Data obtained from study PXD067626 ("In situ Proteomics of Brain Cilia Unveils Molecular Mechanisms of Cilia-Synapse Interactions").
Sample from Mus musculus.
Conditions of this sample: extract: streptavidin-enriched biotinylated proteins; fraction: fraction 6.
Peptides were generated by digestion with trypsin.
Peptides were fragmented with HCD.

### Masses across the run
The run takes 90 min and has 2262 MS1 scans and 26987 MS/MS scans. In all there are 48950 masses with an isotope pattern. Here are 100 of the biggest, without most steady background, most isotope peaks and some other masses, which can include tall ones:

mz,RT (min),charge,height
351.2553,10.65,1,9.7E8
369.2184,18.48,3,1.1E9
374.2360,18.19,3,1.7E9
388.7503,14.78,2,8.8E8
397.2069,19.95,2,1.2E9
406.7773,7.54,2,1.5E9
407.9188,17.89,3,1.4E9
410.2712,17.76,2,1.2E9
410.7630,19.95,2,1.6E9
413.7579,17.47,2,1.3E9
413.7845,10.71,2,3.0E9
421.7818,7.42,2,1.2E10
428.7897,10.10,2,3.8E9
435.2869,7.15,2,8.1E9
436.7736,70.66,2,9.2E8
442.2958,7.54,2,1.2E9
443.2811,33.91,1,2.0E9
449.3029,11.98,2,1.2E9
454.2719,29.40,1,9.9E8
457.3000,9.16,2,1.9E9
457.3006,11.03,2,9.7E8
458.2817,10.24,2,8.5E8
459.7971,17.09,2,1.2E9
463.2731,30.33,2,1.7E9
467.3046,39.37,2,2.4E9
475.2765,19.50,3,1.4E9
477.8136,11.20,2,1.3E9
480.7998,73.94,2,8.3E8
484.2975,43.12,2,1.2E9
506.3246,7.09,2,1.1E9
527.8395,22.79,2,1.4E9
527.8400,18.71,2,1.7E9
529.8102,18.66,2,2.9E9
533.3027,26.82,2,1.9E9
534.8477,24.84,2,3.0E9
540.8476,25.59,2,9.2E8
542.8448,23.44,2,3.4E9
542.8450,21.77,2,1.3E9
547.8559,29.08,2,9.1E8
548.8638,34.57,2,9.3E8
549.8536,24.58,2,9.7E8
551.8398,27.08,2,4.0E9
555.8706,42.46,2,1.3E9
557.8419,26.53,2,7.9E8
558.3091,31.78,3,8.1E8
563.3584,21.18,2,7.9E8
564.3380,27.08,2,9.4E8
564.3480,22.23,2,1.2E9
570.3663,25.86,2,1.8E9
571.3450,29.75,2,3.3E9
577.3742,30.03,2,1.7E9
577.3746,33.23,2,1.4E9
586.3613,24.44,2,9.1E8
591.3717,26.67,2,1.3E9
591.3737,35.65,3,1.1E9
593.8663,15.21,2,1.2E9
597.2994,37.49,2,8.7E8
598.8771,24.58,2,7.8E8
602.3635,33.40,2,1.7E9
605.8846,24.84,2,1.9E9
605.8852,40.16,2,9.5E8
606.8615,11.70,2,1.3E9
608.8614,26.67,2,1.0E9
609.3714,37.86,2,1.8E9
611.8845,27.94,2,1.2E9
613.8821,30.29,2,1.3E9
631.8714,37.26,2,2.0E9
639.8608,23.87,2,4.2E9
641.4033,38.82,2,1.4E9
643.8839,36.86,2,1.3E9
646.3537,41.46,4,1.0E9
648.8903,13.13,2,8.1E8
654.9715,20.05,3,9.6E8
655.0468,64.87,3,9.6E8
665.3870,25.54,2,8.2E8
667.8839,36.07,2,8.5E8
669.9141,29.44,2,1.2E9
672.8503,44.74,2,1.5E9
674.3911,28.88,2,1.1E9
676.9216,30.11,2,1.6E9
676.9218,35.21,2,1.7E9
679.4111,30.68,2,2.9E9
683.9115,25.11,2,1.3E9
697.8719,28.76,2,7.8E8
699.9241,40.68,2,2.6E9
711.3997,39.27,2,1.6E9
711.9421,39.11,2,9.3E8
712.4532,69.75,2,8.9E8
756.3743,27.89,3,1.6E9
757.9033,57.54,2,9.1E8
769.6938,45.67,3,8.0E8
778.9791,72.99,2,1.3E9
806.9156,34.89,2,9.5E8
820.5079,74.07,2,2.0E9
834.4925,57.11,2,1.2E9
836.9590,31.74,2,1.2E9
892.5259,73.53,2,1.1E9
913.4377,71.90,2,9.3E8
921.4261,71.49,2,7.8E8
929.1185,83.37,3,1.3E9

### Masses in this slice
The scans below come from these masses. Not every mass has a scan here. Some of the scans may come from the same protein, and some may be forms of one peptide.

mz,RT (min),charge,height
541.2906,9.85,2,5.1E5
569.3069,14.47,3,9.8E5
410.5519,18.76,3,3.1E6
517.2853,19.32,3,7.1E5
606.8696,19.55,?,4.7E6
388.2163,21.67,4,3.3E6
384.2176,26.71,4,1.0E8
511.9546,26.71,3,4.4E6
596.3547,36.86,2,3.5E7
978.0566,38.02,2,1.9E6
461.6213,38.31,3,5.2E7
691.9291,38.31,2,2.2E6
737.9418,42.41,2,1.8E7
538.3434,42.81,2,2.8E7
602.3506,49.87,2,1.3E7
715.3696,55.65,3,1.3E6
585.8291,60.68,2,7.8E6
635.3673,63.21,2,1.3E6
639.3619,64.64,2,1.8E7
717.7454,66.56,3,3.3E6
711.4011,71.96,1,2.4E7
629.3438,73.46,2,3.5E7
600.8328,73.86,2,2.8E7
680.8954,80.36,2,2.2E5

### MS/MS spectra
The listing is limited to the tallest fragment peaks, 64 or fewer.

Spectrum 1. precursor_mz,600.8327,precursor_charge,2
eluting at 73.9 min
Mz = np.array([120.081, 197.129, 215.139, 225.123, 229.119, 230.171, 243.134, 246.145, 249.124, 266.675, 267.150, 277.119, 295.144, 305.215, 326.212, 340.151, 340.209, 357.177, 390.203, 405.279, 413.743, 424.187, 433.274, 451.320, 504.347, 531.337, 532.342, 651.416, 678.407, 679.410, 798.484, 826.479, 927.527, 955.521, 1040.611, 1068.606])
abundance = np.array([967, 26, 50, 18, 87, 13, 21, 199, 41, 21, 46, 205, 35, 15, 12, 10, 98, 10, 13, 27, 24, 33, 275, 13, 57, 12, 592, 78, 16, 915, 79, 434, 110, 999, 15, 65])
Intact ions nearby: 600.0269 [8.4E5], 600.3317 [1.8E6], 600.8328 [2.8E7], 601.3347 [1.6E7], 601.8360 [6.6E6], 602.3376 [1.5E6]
Labelled peaks: y2 +LN = 246.145; b1 +(+304.21)-Q = 433.274; b2 +V = 532.342; b3 +F = 679.410; b4 +F = 826.479; b5 +E = 955.521; b6 +L = 1068.606; y2-NH3 = 229.119; y3-H2O = 357.177; a1 = 405.279; a2 = 504.347; a3 = 651.416; a4 = 798.484; a5 = 927.527; a6 = 1040.611; int. EL-CO = 215.139; int. EL-H2O = 225.123; int. EL = 243.134; int. FE-CO = 249.124; int. FF-CO = 267.150; int. FE = 277.119; int. FF = 295.144; int. FEL = 390.203; int. FFE = 424.187; imm F = 120.081; whole tag = 305.215
Best hit: (+304.21)-QVFFELN (secure)
From: Pyruvate carboxylase, mitochondrial (Pc, Q05920)

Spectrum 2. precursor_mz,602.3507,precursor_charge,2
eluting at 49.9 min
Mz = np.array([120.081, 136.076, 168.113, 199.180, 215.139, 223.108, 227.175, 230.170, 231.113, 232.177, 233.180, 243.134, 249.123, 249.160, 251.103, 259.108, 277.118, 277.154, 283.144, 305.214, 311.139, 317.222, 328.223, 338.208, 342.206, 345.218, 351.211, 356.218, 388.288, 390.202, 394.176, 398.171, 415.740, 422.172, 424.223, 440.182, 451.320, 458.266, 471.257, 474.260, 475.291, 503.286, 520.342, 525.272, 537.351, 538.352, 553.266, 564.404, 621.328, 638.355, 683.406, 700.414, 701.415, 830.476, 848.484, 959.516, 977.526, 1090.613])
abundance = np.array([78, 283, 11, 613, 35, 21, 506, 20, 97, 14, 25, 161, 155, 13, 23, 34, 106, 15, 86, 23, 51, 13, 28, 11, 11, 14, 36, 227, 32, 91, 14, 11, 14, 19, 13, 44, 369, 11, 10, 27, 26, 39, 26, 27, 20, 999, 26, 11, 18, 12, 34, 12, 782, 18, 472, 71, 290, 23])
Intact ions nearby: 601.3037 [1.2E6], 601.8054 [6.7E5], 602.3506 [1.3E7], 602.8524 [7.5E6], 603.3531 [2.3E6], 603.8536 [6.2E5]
Labelled peaks: y1 +K(+304.21) = 451.320; y2 +S = 538.352; y3 +Y = 701.415; y4 +F = 848.484; y5 +E = 977.526; y6 +L = 1090.613; b2 +IL = 227.175; b3 +E = 356.218; b4 +F = 503.286; y2-H2O = 520.342; y3-H2O = 683.406; y4-H2O = 830.476; y4-H2O 2+ = 415.740; y5-H2O = 959.516; b3-H2O = 338.208; a2 = 199.180; a3 = 328.223; a4 = 475.291; int. LE-CO = 215.139; int. YS-CO = 223.108; int. LE = 243.134; int. EF-CO = 249.123; int. YS = 251.103; int. EF-H2O = 259.108; int. EF = 277.118; int. FY-CO = 283.144; int. FY = 311.139; int. LEF = 390.202; int. FYS = 398.171; int. EFY-H2O = 422.172; int. EFY = 440.182; int. LEFY = 553.266; imm F = 120.081; imm Y = 136.076; whole tag = 305.214
Best hit: ILEFYSK(+304.21) (secure)
From: Protein O-GlcNAcase (Oga, Q9EQQ9)

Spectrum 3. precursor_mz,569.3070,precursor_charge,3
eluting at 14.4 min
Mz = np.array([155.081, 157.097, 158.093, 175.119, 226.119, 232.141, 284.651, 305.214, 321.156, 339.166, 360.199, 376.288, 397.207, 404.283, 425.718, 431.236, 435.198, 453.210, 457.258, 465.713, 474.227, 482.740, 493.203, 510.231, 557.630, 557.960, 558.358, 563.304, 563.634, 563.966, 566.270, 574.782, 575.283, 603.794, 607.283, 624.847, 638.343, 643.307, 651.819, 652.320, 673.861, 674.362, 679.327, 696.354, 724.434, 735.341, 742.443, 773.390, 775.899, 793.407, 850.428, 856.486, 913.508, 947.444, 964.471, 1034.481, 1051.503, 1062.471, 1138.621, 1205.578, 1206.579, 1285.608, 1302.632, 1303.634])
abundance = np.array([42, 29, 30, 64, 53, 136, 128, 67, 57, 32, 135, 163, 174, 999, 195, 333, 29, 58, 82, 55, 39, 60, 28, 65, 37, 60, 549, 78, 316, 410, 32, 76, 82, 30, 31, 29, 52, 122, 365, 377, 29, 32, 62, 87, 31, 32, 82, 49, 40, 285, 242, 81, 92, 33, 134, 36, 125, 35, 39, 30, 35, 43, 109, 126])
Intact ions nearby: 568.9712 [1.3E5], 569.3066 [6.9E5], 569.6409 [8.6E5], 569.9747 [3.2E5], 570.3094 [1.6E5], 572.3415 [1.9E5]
Labelled peaks: y1 +R = 175.119; y2 +G = 232.141; y3 +Q = 360.199; y4 +A = 431.236; y5 2+ +H = 284.651; y6 +Q = 696.354; y7 +P = 793.407; y7 2+ = 397.207; y8 +G = 850.428; y8 2+ = 425.718; y9 +N = 964.471; y9 2+ = 482.740; y10 +S = 1051.503; y11 2+ +P = 574.782; y12 +G = 1205.578; y13 +P = 1302.632; y13 2+ = 651.819; b1 +(+304.21)-V = 404.283; b3 +PG = 558.358; b5 +PS = 742.443; b6 +N = 856.486; b7 +G = 913.508; b9 +PQ = 1138.621; b10 2+ +H = 638.343; b11 2+ +A = 673.861; y1-NH3 = 158.093; y6-NH3 = 679.327; y9-NH3 = 947.444; y9-NH3 2+ = 474.227; y10-NH3 = 1034.481; y11-NH3 2+ = 566.270; y13-NH3 = 1285.608; y13-NH3 2+ = 643.307; b5-H2O = 724.434; a1 = 376.288; precursor-H2O 3+ = 563.304; precursor-NH3 3+ = 563.634; int. PG = 155.081; int. PQ = 226.119; int. PGPS = 339.166; int. PGPSN = 453.210; int. PGPSNG = 510.231; whole tag = 305.214; precursor-NH3 3+ iso1 = 563.966; y11 2+ iso1 = 575.283; y13 2+ iso1 = 652.320; b11 2+ iso1 = 674.362; y12 iso1 = 1206.579; y13 iso1 = 1303.634
Best hit: (+304.21)-VPGPSNGPQHAQGR (secure)
From: Nitric oxide synthase 1 (Nos1, Q9Z0J4)

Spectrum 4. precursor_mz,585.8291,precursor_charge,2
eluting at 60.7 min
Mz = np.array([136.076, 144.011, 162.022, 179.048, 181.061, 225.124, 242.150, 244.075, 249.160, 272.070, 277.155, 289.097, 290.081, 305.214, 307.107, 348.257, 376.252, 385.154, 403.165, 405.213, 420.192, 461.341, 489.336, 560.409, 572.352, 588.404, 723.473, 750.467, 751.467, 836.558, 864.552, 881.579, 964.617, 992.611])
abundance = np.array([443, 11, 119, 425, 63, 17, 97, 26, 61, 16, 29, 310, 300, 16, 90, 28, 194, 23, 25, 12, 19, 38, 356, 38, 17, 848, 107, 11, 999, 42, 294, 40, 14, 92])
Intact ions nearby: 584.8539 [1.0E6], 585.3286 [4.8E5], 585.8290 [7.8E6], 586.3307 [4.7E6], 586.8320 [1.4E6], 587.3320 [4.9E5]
Labelled peaks: y1 +C(+57.02) = 179.048; y2 +Q = 307.107; y3 +L = 420.192; b1 +(+304.21)-A = 376.252; b2 +I = 489.336; b3 +V = 588.404; b4 +Y = 751.467; b5 +L = 864.552; b6 +Q = 992.611; y2-H2O = 289.097; y2-NH3 = 290.081; y3-NH3 = 403.165; a1 = 348.257; a2 = 461.341; a3 = 560.409; a4 = 723.473; a5 = 836.558; a6 = 964.617; int. LQ = 242.150; int. YL-CO = 249.160; int. YL = 277.155; int. YLQ = 405.213; imm Y = 136.076; whole tag = 305.214
Best hit: (+304.21)-AIVYLQC(+57.02) (secure)
From: Unconventional myosin-Va (Myo5a, Q99104)

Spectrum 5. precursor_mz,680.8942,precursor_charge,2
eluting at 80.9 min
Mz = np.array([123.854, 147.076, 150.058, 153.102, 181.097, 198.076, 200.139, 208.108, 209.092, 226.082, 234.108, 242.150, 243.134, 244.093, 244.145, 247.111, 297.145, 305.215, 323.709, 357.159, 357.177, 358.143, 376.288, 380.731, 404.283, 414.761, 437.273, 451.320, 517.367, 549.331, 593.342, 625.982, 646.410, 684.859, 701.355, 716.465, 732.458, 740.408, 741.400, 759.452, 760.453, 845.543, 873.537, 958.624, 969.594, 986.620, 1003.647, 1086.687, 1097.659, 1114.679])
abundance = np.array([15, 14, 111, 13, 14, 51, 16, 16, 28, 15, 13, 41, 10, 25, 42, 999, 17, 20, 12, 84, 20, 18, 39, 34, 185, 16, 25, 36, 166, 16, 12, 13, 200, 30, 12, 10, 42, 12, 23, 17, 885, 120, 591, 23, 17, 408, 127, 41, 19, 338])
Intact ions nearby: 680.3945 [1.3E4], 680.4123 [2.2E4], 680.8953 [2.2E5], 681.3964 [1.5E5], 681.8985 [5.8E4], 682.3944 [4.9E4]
Labelled peaks: y1 +M = 150.058; y2 +P = 247.111; b1 +(+304.21)-V = 404.283; b2 +L = 517.367; b3 +E = 646.410; b4 +N = 760.453; b5 +I = 873.537; b6 +L = 986.620; b7 +Q = 1114.679; y3-H2O = 357.159; y3-NH3 = 358.143; b6-NH3 = 969.594; b7-NH3 = 1097.659; a1 = 376.288; a4 = 732.458; a5 = 845.543; a6 = 958.624; a7 = 1086.687; int. EN-H2O = 226.082; int. LQ = 242.150; int. LE = 243.134; int. EN = 244.093; int. LEN = 357.177; whole tag = 305.215
Best hit: (+304.21)-VLENILQPM (secure)
From: Unconventional myosin-Va (Myo5a, Q99104)

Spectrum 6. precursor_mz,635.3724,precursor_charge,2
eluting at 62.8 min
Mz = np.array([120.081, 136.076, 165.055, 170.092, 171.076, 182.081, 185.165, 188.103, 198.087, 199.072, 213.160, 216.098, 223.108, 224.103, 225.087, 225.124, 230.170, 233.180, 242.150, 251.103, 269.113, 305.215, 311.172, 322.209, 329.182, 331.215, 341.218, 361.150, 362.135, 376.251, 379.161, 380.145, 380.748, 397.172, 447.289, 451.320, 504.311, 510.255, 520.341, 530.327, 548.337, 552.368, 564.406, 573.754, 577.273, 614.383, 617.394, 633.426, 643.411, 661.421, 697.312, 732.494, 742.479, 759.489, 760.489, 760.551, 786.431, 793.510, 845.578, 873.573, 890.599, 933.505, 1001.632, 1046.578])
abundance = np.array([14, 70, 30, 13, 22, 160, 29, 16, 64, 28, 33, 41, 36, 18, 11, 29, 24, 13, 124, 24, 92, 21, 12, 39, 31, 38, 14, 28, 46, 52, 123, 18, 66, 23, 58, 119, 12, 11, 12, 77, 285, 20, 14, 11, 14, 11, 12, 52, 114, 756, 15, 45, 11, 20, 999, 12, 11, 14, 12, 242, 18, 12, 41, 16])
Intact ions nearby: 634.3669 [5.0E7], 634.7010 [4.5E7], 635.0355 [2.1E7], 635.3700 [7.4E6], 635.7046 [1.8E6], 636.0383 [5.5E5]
Labelled peaks: y1 +Y = 182.081; y2 +S = 269.113; y3 +Q = 397.172; y4 +I = 510.255; b1 +(+304.21)-A = 376.251; b2 +A = 447.289; b3 +T = 548.337; b4 +I = 661.421; b5 +V = 760.489; b6 +I = 873.573; b7 +Q = 1001.632; y2-H2O = 251.103; y3-H2O = 379.161; y3-NH3 = 380.145; b3-H2O = 530.327; b4-H2O = 643.411; b5-H2O = 742.479; a3 = 520.341; a4 = 633.426; a5 = 732.494; a6 = 845.578; int. IV-CO = 185.165; int. QS-CO = 188.103; int. QS-H2O = 198.087; int. IV = 213.160; int. QS = 216.098; int. IQ = 242.150; int. IQS-H2O = 311.172; int. IQS = 329.182; int. VIQ = 341.218; imm Y = 136.076; whole tag = 305.215
Best hit: (+304.21)-AATIVIQSY (secure)
From: Unconventional myosin-Va (Myo5a, Q99104)

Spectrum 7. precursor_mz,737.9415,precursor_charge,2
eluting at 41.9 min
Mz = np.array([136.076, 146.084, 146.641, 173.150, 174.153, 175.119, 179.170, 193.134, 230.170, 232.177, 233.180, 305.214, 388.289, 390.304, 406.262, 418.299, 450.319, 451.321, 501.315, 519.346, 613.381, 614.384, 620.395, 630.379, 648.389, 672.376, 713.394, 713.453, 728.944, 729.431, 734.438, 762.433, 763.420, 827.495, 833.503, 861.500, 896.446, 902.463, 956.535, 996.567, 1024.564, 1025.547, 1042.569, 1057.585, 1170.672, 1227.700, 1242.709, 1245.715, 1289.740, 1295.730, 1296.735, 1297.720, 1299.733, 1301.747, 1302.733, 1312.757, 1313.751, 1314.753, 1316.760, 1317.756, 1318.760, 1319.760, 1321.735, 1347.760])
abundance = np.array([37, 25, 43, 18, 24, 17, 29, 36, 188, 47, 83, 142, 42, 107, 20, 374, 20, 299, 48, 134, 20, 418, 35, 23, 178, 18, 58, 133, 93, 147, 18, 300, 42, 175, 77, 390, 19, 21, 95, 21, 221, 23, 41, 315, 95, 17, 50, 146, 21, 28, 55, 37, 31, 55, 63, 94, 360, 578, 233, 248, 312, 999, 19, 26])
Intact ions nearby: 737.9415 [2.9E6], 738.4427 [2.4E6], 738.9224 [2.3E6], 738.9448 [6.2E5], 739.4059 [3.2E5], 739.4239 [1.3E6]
Labelled peaks: y1 +K(+304.21) = 451.321; y2 +Y = 614.384; y3 +V = 713.453; y4 +N = 827.495; y5 +E = 956.535; y6 +T = 1057.585; b1 +(+304.21)-L = 418.299; b2 +T = 519.346; b3 +E = 648.389; b4 +N = 762.433; b5 +V = 861.500; b6 +Y = 1024.564; b3-H2O = 630.379; a1 = 390.304; a3 = 620.395; a4 = 734.438; a5 = 833.503; a6 = 996.567; precursor-H2O 2+ = 728.944; precursor-NH3 2+ = 729.431; imm Y = 136.076; whole tag = 305.214
Best hit: (+304.21)-LTENVYK(+304.21) (secure)
From: BAR/IMD domain-containing adapter protein 2 (Baiap2, Q8BKX1)

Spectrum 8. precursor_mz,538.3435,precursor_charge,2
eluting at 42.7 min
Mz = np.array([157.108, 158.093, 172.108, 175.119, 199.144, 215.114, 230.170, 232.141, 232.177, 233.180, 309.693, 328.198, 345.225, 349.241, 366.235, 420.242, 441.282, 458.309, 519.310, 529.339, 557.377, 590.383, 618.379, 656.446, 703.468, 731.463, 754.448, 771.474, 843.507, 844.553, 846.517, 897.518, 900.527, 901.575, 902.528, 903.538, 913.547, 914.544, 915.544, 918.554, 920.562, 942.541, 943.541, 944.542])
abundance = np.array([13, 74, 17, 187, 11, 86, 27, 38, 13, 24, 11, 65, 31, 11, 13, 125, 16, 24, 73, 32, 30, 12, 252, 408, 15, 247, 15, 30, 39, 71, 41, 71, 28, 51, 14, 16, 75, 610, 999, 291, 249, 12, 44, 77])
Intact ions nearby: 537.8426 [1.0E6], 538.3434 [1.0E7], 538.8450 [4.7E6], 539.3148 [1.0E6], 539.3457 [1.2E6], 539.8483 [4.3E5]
Labelled peaks: y1 +R = 175.119; y2 +G = 232.141; y3 +L = 345.225; y4 +I = 458.309; y5 +V = 557.377; y6 +V = 656.446; b1 +(+304.21)-D = 420.242; b2 +V = 519.310; b3 +V = 618.379; b4 +I = 731.463; b5 +L = 844.553; b6 +G = 901.575; y1-H2O = 157.108; y1-NH3 = 158.093; y2-NH3 = 215.114; y3-NH3 = 328.198; y4-NH3 = 441.282; a3 = 590.383; a4 = 703.468; precursor-H2O 2+ = 529.339
Best hit: (+304.21)-DVVILGR (secure)
From: Protein O-GlcNAcase (Oga, Q9EQQ9)

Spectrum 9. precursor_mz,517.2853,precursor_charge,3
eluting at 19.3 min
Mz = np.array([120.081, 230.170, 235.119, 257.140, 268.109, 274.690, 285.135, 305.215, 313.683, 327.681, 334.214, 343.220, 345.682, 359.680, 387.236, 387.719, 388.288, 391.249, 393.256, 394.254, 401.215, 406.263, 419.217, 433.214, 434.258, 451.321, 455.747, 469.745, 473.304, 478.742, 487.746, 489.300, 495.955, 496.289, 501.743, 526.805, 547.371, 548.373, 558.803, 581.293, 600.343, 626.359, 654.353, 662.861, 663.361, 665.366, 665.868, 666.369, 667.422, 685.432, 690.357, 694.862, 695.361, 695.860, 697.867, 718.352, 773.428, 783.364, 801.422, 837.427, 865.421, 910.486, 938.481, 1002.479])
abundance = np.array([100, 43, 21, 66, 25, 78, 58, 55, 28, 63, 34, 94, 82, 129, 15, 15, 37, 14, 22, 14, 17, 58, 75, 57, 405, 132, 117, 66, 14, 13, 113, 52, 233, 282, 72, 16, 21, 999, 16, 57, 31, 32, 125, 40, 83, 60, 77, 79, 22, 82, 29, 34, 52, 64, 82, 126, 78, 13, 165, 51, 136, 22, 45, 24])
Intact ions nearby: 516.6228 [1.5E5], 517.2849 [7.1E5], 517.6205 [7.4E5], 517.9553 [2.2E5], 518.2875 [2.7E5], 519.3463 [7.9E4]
Labelled peaks: y1 +K(+304.21) = 451.321; y2 +P = 548.373; y2 2+ = 274.690; y3 +H = 685.432; y3 2+ = 343.220; y6 2+ +M(+15.99)HF = 558.803; b1 +(+304.21)-E = 434.258; b2 +M(+15.99) = 581.293; b3 +H = 718.352; b3 2+ = 359.680; b4 +F = 865.421; b4 2+ = 433.214; b5 +H = 1002.479; b5 2+ = 501.743; y3-H2O = 667.422; y6-CH4SO 2+ = 526.805; b3-CH4SO = 654.353; b4-CH4SO = 801.422; b5-CH4SO = 938.481; a1 = 406.263; a3 = 690.357; a4 = 837.427; precursor-CH4SO 3+ = 495.955; int. HP = 235.119; int. HF-CO = 257.140; int. HF = 285.135; imm F = 120.081; whole tag = 305.215; precursor-CH4SO 3+ iso1 = 496.289
Best hit: (+304.21)-EM(+15.99)HFHPK(+304.21) (secure)
From: Pyruvate carboxylase, mitochondrial (Pc, Q05920)

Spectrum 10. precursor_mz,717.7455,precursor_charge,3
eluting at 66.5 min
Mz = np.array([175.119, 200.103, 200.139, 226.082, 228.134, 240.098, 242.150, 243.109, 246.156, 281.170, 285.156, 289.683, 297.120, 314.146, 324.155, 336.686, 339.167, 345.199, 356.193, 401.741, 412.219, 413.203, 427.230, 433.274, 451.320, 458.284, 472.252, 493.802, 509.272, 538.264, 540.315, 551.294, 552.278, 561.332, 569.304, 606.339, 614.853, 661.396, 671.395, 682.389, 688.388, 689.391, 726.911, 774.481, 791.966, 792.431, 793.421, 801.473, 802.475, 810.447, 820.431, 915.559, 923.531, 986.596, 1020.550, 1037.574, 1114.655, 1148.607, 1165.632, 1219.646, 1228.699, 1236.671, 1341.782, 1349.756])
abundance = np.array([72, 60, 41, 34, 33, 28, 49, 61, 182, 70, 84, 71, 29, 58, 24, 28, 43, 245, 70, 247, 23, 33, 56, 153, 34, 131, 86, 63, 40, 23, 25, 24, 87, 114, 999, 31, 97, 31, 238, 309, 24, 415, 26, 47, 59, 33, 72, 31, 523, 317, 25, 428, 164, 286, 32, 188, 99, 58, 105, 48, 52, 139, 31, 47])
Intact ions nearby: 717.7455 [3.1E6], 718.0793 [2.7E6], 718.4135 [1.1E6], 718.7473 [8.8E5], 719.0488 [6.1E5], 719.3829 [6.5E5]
Labelled peaks: y1 +R = 175.119; y2 +A = 246.156; y4 +PE = 472.252; y5 +P = 569.304; y5 2+ = 285.156; y6 +L = 682.389; y7 +Q = 810.447; y8 +L = 923.531; y9 +N = 1037.574; y10 +Q = 1165.632; y11 +A = 1236.671; y12 +L = 1349.756; b1 +(+304.21)-Q = 433.274; b2 +Q = 561.332; b3 +Q = 689.391; b4 +L = 802.475; b5 +L = 915.559; b6 +A = 986.596; b7 +Q = 1114.655; b8 +N = 1228.699; b9 +L = 1341.782; y5-H2O = 551.294; y5-NH3 = 552.278; y7-H2O = 792.431; y7-NH3 = 793.421; y9-NH3 = 1020.550; y10-NH3 = 1148.607; y11-NH3 = 1219.646; a3 = 661.396; a4 = 774.481; int. AQ = 200.103; int. NL-CO = 200.139; int. NL = 228.134; int. QL = 242.150; int. QN = 243.109; int. AQN = 314.146; int. PPE = 324.155; int. QNL = 356.193; int. LAQN = 427.230
Best hit: (+304.21)-QQQLLAQNLQLPPEAR (secure)
From: Unconventional myosin-Va (Myo5a, Q99104)

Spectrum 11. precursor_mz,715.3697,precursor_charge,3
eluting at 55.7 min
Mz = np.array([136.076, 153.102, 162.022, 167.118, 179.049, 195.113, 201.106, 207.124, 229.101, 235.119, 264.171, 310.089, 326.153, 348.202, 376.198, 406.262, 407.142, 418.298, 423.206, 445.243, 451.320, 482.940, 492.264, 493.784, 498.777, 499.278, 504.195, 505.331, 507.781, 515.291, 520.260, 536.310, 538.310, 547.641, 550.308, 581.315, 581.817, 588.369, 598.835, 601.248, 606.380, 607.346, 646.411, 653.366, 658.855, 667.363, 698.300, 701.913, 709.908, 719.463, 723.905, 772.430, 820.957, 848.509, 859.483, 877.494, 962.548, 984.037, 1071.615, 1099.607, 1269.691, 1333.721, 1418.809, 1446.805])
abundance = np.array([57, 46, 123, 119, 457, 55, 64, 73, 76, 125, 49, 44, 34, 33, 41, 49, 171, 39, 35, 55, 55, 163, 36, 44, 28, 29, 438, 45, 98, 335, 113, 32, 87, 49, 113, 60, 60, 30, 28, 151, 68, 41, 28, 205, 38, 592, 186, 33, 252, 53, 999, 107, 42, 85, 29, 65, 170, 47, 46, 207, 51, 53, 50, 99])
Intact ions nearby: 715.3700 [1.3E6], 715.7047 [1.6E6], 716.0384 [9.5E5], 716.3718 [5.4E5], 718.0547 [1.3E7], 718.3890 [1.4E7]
Labelled peaks: y1 +C(+57.02) = 179.049; y2 +M = 310.089; y3 +P = 407.142; y4 +P = 504.195; y5 +P = 601.248; y6 +P = 698.300; b1 +(+304.21)-T = 406.262; b2 +V = 505.331; b3 +T = 606.380; b4 +I = 719.463; b5 +E = 848.509; b6 +N = 962.548; b7 +H = 1099.607; b7 2+ = 550.308; b8 2+ +P = 598.835; b9 +H = 1333.721; b9 2+ = 667.363; b10 +L = 1446.805; b10 2+ = 723.905; b11 2+ +P = 772.430; b12 2+ +P = 820.957; b3-H2O = 588.369; b9-NH3 2+ = 658.855; a7 = 1071.615; a10 = 1418.809; int. PP-CO = 167.118; int. PP = 195.113; int. PM-CO = 201.106; int. HP-CO = 207.124; int. PM = 229.101; int. HP = 235.119; int. PPM = 326.153; int. PHL = 348.202; int. PPPM = 423.206; int. PPPPM = 520.260
Best hit: (+304.21)-TVTIENHPHLPPPPMC(+57.02) (secure)
From: Ubiquitin-like-conjugating enzyme ATG3 (Atg3, Q9CPX6)

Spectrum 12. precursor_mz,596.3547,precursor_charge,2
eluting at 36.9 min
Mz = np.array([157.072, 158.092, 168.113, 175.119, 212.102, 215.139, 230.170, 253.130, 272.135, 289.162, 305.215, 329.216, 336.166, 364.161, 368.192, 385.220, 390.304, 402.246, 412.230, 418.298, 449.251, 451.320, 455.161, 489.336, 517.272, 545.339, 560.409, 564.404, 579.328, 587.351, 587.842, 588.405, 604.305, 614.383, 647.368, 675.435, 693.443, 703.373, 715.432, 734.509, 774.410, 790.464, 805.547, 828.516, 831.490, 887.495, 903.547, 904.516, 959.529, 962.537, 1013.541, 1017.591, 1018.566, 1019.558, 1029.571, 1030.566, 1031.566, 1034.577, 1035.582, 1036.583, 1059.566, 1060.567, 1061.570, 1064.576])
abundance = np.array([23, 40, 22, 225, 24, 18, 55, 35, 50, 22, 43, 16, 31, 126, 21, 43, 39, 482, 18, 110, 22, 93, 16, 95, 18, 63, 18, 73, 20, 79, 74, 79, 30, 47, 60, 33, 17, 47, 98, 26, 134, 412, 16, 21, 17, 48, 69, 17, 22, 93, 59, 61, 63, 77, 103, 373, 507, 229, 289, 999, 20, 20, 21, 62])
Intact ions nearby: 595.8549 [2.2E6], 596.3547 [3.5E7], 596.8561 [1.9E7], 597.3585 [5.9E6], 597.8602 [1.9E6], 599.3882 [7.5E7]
Labelled peaks: y1 +R = 175.119; y2 +N = 289.162; y3 +L = 402.246; y4 +D = 517.272; y5 +S = 604.305; y6 +V = 703.373; y7 +A = 774.410; b1 +(+304.21)-L = 418.298; b2 +A = 489.336; b3 +V = 588.405; b4 +S = 675.435; b5 +D = 790.464; b6 +L = 903.547; b7 +N = 1017.591; y1-NH3 = 158.092; y2-NH3 = 272.135; y3-NH3 = 385.220; a1 = 390.304; a3 = 560.409; precursor-H2O 2+ = 587.351; precursor-NH3 2+ = 587.842; whole tag = 305.215
Best hit: (+304.21)-LAVSDLNR (secure)
From: Pyruvate carboxylase, mitochondrial (Pc, Q05920)

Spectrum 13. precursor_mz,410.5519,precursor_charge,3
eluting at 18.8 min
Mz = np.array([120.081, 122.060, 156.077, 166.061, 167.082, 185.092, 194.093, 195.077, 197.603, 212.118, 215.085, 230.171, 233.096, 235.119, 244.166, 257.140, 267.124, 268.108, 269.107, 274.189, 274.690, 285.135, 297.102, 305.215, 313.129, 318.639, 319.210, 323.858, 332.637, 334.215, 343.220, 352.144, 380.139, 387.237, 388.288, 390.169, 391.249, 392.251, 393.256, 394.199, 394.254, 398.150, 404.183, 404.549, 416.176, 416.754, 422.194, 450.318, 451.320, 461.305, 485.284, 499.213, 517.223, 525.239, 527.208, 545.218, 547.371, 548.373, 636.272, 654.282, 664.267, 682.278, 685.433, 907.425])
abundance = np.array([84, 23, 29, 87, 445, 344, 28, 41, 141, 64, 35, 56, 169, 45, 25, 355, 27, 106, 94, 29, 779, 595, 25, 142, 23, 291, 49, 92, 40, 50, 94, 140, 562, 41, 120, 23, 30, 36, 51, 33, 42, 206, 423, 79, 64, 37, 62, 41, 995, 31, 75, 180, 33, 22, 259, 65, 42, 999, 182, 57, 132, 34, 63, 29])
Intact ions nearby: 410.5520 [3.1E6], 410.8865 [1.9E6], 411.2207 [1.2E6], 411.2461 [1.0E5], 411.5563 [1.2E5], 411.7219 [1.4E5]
Against scan 9, this peptide measures about 320.20 Da lighter. Recurring here: scan 9's y1, y2, y2 2+, y3 and y3 2+. Shifted by that mass: that scan's b3 to 398.150, b4 to 545.218, b5 to 682.278.
Labelled peaks: y1 +K(+304.21) = 451.320; y2 +P = 548.373; y2 2+ = 274.690; y3 +H = 685.433; y3 2+ = 343.220; y4 2+ +F = 416.754; y5 2+ +H = 485.284; y5 3+ = 323.858; b3 +EMH = 398.150; b4 +F = 545.218; b5 +H = 682.278; b6 2+ +P = 390.169; b3-H2O = 380.139; b4-H2O = 527.208; b5-H2O = 664.267; b5-H2O 2+ = 332.637; a2 = 233.096; a4 = 517.223; a5 = 654.282; precursor-H2O 3+ = 404.549; int. HP = 235.119; int. HF-CO = 257.140; int. MH = 269.107; int. HF = 285.135; int. MHF = 416.176; int. HFH = 422.194; imm F = 120.081; whole tag = 305.215
Best hit: EMHFHPK(+304.21) (secure)
From: Pyruvate carboxylase, mitochondrial (Pc, Q05920)

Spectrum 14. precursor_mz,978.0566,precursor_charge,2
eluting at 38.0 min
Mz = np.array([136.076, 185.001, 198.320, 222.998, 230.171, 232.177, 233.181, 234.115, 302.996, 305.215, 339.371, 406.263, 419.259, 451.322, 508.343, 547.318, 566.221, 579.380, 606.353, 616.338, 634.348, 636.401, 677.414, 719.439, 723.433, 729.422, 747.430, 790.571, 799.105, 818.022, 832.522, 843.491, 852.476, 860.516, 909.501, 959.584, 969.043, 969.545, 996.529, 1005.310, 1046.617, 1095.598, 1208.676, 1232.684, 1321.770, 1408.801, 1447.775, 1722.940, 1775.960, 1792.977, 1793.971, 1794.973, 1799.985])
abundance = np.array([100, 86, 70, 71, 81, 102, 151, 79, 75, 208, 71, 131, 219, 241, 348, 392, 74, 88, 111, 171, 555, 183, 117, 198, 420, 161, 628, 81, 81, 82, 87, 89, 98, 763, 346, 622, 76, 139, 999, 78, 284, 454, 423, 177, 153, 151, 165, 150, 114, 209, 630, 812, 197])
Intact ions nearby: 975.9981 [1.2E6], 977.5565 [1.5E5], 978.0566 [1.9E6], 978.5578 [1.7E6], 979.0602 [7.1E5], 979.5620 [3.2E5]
Labelled peaks: y1 +K(+304.21) = 451.322; y2 +G = 508.343; y3 +A = 579.380; y4 +G = 636.401; y5 +S = 723.433; y6 +E = 852.476; y7 +G = 909.501; y8 +S = 996.529; y9 +V = 1095.598; y10 +I = 1208.676; y11 +I = 1321.770; y12 +S = 1408.801; b1 +(+304.21)-N = 419.259; b2 +Q = 547.318; b3 +S = 634.348; b4 +I = 747.430; b5 +I = 860.516; b6 +V = 959.584; b7 +S = 1046.617; b9 +GE = 1232.684; b12 +SGA = 1447.775; b3-H2O = 616.338; b4-H2O = 729.422; b5-NH3 = 843.491; a3 = 606.353; a4 = 719.439; a5 = 832.522; precursor-H2O 2+ = 969.043; precursor-NH3 2+ = 969.545; whole tag = 305.215
Best hit: (+304.21)-NQSIIVSGESGAGK(+304.21) (secure)
From: Unconventional myosin-Va (Myo5a, Q99104) (or a close relative)

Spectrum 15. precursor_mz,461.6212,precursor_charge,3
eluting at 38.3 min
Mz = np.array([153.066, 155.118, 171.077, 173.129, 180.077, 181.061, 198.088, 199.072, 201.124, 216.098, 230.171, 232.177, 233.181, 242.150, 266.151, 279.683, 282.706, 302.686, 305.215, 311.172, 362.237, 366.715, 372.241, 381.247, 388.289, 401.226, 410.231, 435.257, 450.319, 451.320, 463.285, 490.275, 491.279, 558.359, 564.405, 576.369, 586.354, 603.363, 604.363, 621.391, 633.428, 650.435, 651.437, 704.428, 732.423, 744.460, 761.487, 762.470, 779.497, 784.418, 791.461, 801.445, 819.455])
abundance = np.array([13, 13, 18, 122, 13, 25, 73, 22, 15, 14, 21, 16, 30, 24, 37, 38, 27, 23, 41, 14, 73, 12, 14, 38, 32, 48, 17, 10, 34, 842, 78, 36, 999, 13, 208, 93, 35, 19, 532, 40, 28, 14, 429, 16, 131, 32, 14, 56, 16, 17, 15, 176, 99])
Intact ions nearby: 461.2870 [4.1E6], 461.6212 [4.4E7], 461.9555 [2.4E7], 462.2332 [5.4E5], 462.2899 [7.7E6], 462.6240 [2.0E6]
Labelled peaks: y1 +K(+304.21) = 451.320; y2 +L = 564.405; y2 2+ = 282.706; y3 +S = 651.437; y4 +Q = 779.497; b1 +(+304.21)-G = 362.237; b2 +E = 491.279; b3 +I = 604.363; b4 +Q = 732.423; b5 +S = 819.455; y3-H2O = 633.428; y4-H2O = 761.487; y4-NH3 = 762.470; y4-H2O 2+ = 381.247; b3-H2O = 586.354; b5-H2O = 801.445; a2 = 463.285; a3 = 576.369; a4 = 704.428; a5 = 791.461; int. SL-CO = 173.129; int. QS-H2O = 198.088; int. SL = 201.124; int. QS = 216.098; int. IQ = 242.150; whole tag = 305.215
Best hit: (+304.21)-GEIQSLK(+304.21) (secure)
From: Unconventional myosin-Va (Myo5a, Q99104)

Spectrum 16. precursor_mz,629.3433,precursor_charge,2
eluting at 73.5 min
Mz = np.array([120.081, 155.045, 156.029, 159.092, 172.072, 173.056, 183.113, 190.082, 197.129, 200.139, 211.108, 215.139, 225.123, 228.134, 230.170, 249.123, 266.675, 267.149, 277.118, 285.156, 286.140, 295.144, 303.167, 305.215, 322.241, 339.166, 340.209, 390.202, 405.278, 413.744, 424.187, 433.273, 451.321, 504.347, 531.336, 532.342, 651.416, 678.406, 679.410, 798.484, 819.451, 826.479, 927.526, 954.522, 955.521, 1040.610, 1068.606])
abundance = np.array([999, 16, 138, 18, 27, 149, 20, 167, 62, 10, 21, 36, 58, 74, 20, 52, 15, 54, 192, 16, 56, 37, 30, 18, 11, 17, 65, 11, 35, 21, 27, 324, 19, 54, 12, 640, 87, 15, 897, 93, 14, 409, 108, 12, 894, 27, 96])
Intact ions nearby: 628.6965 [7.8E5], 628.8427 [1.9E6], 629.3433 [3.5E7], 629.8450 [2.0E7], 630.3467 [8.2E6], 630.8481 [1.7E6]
Compared with scan 1, the neutral mass is about 57.02 Da heavier. Recurring here: scan 1's b1, b2, b3, b4, b5 and b6. Shifted by that mass: that scan's y2 to 303.167 (y3 here).
Labelled peaks: y2 +NG = 190.082; y3 +L = 303.167; b1 +(+304.21)-Q = 433.273; b2 +V = 532.342; b3 +F = 679.410; b4 +F = 826.479; b5 +E = 955.521; b6 +L = 1068.606; y2-H2O = 172.072; y2-NH3 = 173.056; y3-H2O = 285.156; y3-NH3 = 286.140; a1 = 405.278; a2 = 504.347; a3 = 651.416; a4 = 798.484; a5 = 927.526; a6 = 1040.610; int. LN-CO = 200.139; int. LN = 228.134; int. FE-CO = 249.123; int. FF-CO = 267.149; int. FE = 277.118; int. FF = 295.144; int. FEL = 390.202; int. FFE = 424.187; imm F = 120.081; whole tag = 305.215
Best hit: (+304.21)-QVFFELNG (secure)
From: Pyruvate carboxylase, mitochondrial (Pc, Q05920)

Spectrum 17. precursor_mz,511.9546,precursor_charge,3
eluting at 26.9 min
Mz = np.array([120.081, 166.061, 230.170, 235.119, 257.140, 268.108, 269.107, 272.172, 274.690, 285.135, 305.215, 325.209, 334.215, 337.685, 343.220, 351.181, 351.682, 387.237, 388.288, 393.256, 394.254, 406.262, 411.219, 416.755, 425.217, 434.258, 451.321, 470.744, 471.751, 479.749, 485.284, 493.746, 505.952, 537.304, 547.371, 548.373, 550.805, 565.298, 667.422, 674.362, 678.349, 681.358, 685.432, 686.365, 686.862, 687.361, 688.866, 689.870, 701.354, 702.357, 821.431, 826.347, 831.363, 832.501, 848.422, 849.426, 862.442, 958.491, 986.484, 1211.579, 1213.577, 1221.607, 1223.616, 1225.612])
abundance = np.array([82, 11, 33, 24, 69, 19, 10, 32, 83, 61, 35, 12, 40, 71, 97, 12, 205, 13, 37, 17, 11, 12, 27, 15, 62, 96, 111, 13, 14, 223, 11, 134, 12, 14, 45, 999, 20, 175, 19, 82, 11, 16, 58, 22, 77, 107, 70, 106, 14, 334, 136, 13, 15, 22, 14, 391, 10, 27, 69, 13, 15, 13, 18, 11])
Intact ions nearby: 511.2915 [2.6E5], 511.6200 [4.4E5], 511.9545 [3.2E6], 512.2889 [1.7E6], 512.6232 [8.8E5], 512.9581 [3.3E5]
Compared with scan 13, the neutral mass is about 304.21 Da heavier. Recurring here: that scan's y1, y2, y2 2+, y3, y3 2+, y4 2+ and y5 2+. Moved by the same mass: scan 13's b3 to 702.357, b4 to 849.426, b5 to 986.484.
Labelled peaks: y1 +K(+304.21) = 451.321; y2 +P = 548.373; y2 2+ = 274.690; y3 +H = 685.432; y3 2+ = 343.220; y4 +F = 832.501; y4 2+ = 416.755; y5 2+ +H = 485.284; y6 2+ +M = 550.805; b1 +(+304.21)-E = 434.258; b2 +M = 565.298; b3 +H = 702.357; b3 2+ = 351.682; b4 +F = 849.426; b4 2+ = 425.217; b5 +H = 986.484; b5 2+ = 493.746; y3-H2O = 667.422; a1 = 406.262; a2 = 537.304; a3 = 674.362; a4 = 821.431; a5 = 958.491; precursor-H2O 3+ = 505.952; int. HP = 235.119; int. HF-CO = 257.140; int. MH = 269.107; int. HF = 285.135; imm F = 120.081; whole tag = 305.215
Best hit: (+304.21)-EMHFHPK(+304.21) (secure)
From: Pyruvate carboxylase, mitochondrial (Pc, Q05920)

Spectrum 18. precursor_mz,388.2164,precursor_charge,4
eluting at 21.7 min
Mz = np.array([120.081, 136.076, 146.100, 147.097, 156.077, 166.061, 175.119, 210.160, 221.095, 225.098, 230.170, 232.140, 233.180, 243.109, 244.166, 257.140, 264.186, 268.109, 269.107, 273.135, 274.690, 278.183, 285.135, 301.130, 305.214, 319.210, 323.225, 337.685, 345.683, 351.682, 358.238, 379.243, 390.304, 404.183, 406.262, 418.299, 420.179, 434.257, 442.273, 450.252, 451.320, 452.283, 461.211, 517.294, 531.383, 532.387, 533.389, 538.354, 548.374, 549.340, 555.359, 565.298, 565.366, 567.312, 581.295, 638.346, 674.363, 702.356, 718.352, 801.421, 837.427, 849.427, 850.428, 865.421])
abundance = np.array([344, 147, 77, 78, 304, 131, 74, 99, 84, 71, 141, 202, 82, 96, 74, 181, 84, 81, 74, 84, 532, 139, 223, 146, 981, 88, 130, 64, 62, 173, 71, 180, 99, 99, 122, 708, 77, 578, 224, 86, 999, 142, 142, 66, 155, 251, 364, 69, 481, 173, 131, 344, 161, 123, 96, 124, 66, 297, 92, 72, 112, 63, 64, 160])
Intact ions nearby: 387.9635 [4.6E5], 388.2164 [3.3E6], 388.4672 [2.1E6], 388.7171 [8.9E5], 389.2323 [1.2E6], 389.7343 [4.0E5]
The same neutral mass as scan 9, in a different charge state, but 2 min later. The peaks in common include scan 9's b1, b2, b3, b4, y1, y2 and y2 2+.
Labelled peaks: y1 +K(+304.21) = 451.320; y2 +P = 548.374; y2 2+ = 274.690; b1 +(+304.21)-E = 434.257; b2 +M(+15.99) = 581.295; b3 +H = 718.352; b4 +F = 865.421; b2-CH4SO = 517.294; b4-CH4SO = 801.421; a1 = 406.262; a4 = 837.427; imm F = 120.081; whole tag = 305.214
Best hit: (+304.21)-EM(+15.99)HFHPK(+304.21) (probable)
From: Pyruvate carboxylase, mitochondrial (Pc, Q05920)

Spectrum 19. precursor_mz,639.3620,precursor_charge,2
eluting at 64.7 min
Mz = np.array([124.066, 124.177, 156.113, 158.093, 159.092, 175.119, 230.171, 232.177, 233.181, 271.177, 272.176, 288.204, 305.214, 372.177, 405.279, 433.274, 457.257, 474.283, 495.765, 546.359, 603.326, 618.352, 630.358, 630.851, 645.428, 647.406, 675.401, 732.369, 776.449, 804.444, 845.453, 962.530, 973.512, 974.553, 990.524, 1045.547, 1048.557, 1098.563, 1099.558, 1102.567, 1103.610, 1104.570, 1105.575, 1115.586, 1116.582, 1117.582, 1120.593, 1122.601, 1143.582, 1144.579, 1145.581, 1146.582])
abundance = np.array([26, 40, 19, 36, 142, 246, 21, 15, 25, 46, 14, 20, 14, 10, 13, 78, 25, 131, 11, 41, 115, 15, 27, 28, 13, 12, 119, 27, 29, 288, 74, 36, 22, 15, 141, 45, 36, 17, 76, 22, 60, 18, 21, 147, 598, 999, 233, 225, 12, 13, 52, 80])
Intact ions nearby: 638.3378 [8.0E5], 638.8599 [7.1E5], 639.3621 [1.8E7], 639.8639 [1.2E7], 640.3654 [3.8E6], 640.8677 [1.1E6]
Labelled peaks: y1 +R = 175.119; y2 +L = 288.204; y3 +W = 474.283; y4 +E = 603.326; y5 +E = 732.369; y6 +L = 845.453; b1 +(+304.21)-Q = 433.274; b2 +L = 546.359; b3 +E = 675.401; b4 +E = 804.444; b5 +W = 990.524; b6 +L = 1103.610; y1-NH3 = 158.093; y2-NH3 = 271.177; y3-NH3 = 457.257; a1 = 405.279; a3 = 647.406; a4 = 776.449; a5 = 962.530; precursor-H2O 2+ = 630.358; precursor-NH3 2+ = 630.851; int. LEE = 372.177; imm W = 159.092; whole tag = 305.214
Best hit: (+304.21)-QLEEWLR (secure)
From: Unconventional myosin-Va (Myo5a, Q99104) (or a close relative)

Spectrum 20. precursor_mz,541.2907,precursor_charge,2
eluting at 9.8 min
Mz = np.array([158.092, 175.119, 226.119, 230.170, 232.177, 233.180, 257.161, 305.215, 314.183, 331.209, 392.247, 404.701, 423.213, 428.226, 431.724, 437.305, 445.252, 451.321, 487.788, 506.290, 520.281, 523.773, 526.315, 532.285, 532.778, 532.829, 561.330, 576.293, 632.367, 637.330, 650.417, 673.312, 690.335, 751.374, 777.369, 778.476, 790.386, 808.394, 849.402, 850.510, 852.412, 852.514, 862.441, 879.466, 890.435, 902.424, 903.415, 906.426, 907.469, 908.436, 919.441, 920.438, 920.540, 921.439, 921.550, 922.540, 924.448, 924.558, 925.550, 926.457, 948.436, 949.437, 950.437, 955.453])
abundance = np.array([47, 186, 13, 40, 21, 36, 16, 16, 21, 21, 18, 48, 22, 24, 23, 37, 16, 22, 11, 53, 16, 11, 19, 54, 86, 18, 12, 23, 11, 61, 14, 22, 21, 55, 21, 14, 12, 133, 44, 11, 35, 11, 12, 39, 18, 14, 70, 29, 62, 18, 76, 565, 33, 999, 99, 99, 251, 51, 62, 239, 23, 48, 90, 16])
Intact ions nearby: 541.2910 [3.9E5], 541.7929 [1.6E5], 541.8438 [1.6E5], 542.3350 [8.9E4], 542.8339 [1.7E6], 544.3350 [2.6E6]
Labelled peaks: y1 +R = 175.119; y3 +GV = 331.209; y4 +N = 445.252; y5 +M = 576.293; y6 +N = 690.335; b1 +(+304.21)-S = 392.247; b2 +N = 506.290; b3 +M = 637.330; b4 +N = 751.374; b5 +G = 808.394; b6 +V = 907.469; y1-NH3 = 158.092; y2-NH3 = 257.161; y3-NH3 = 314.183; y4-NH3 = 428.226; y6-NH3 = 673.312; b5-H2O = 790.386; b6-NH3 = 890.435; a6 = 879.466; precursor-H2O 2+ = 532.285; precursor-NH3 2+ = 532.778; whole tag = 305.215
Best hit: (+304.21)-SNMNGVR (secure)
From: Protein O-GlcNAcase (Oga, Q9EQQ9)

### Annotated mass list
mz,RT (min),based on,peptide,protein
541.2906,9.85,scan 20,(+304.21)-SNMNGVR,Oga
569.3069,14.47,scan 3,(+304.21)-VPGPSNGPQHAQGR,Nos1
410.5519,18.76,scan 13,EMHFHPK(+304.21),Pc
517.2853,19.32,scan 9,(+304.21)-EM(+15.99)HFHPK(+304.21),Pc
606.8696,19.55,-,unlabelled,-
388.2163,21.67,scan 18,(+304.21)-EM(+15.99)HFHPK(+304.21),Pc
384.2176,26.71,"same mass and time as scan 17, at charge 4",(+304.21)-EMHFHPK(+304.21),Pc
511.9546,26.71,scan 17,(+304.21)-EMHFHPK(+304.21),Pc
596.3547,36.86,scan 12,(+304.21)-LAVSDLNR,Pc
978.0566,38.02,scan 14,(+304.21)-NQSIIVSGESGAGK(+304.21),Myo5a (or a close relative)
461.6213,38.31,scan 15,(+304.21)-GEIQSLK(+304.21),Myo5a
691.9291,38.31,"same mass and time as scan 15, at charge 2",(+304.21)-GEIQSLK(+304.21),Myo5a
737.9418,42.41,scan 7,(+304.21)-LTENVYK(+304.21),Baiap2
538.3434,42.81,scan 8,(+304.21)-DVVILGR,Oga
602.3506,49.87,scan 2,ILEFYSK(+304.21),Oga
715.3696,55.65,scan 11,(+304.21)-TVTIENHPHLPPPPMC(+57.02),Atg3
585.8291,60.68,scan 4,(+304.21)-AIVYLQC(+57.02),Myo5a
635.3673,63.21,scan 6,(+304.21)-AATIVIQSY,Myo5a
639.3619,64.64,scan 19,(+304.21)-QLEEWLR,Myo5a (or a close relative)
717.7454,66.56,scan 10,(+304.21)-QQQLLAQNLQLPPEAR,Myo5a
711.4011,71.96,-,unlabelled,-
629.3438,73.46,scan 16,(+304.21)-QVFFELNG,Pc
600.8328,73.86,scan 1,(+304.21)-QVFFELN,Pc
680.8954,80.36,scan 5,(+304.21)-VLENILQPM,Myo5a

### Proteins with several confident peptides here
- Scans 1, 9, 12, 13, 16, 17 and 18: 4 peptides of Pyruvate carboxylase, mitochondrial (Pc, Q05920). These scans cover residues 1063-1070, 1075-1082 and 1097-1103 of its 1178 residues.
- Scans 2, 8 and 20: 3 peptides of Protein O-GlcNAcase (Oga, Q9EQQ9). These scans cover residues 334-340, 887-893 and 908-914 of its 916 residues.
- Scans 4, 5, 6, 10, 14, 15 and 19: 7 peptides of Unconventional myosin-Va (Myo5a, Q99104). These scans cover residues 156-169, 839-847, 888-894, 1342-1348, 1354-1369, 1614-1622 and 1723-1729 of its 1853 residues. 2 of the peptides could also come from a close relative.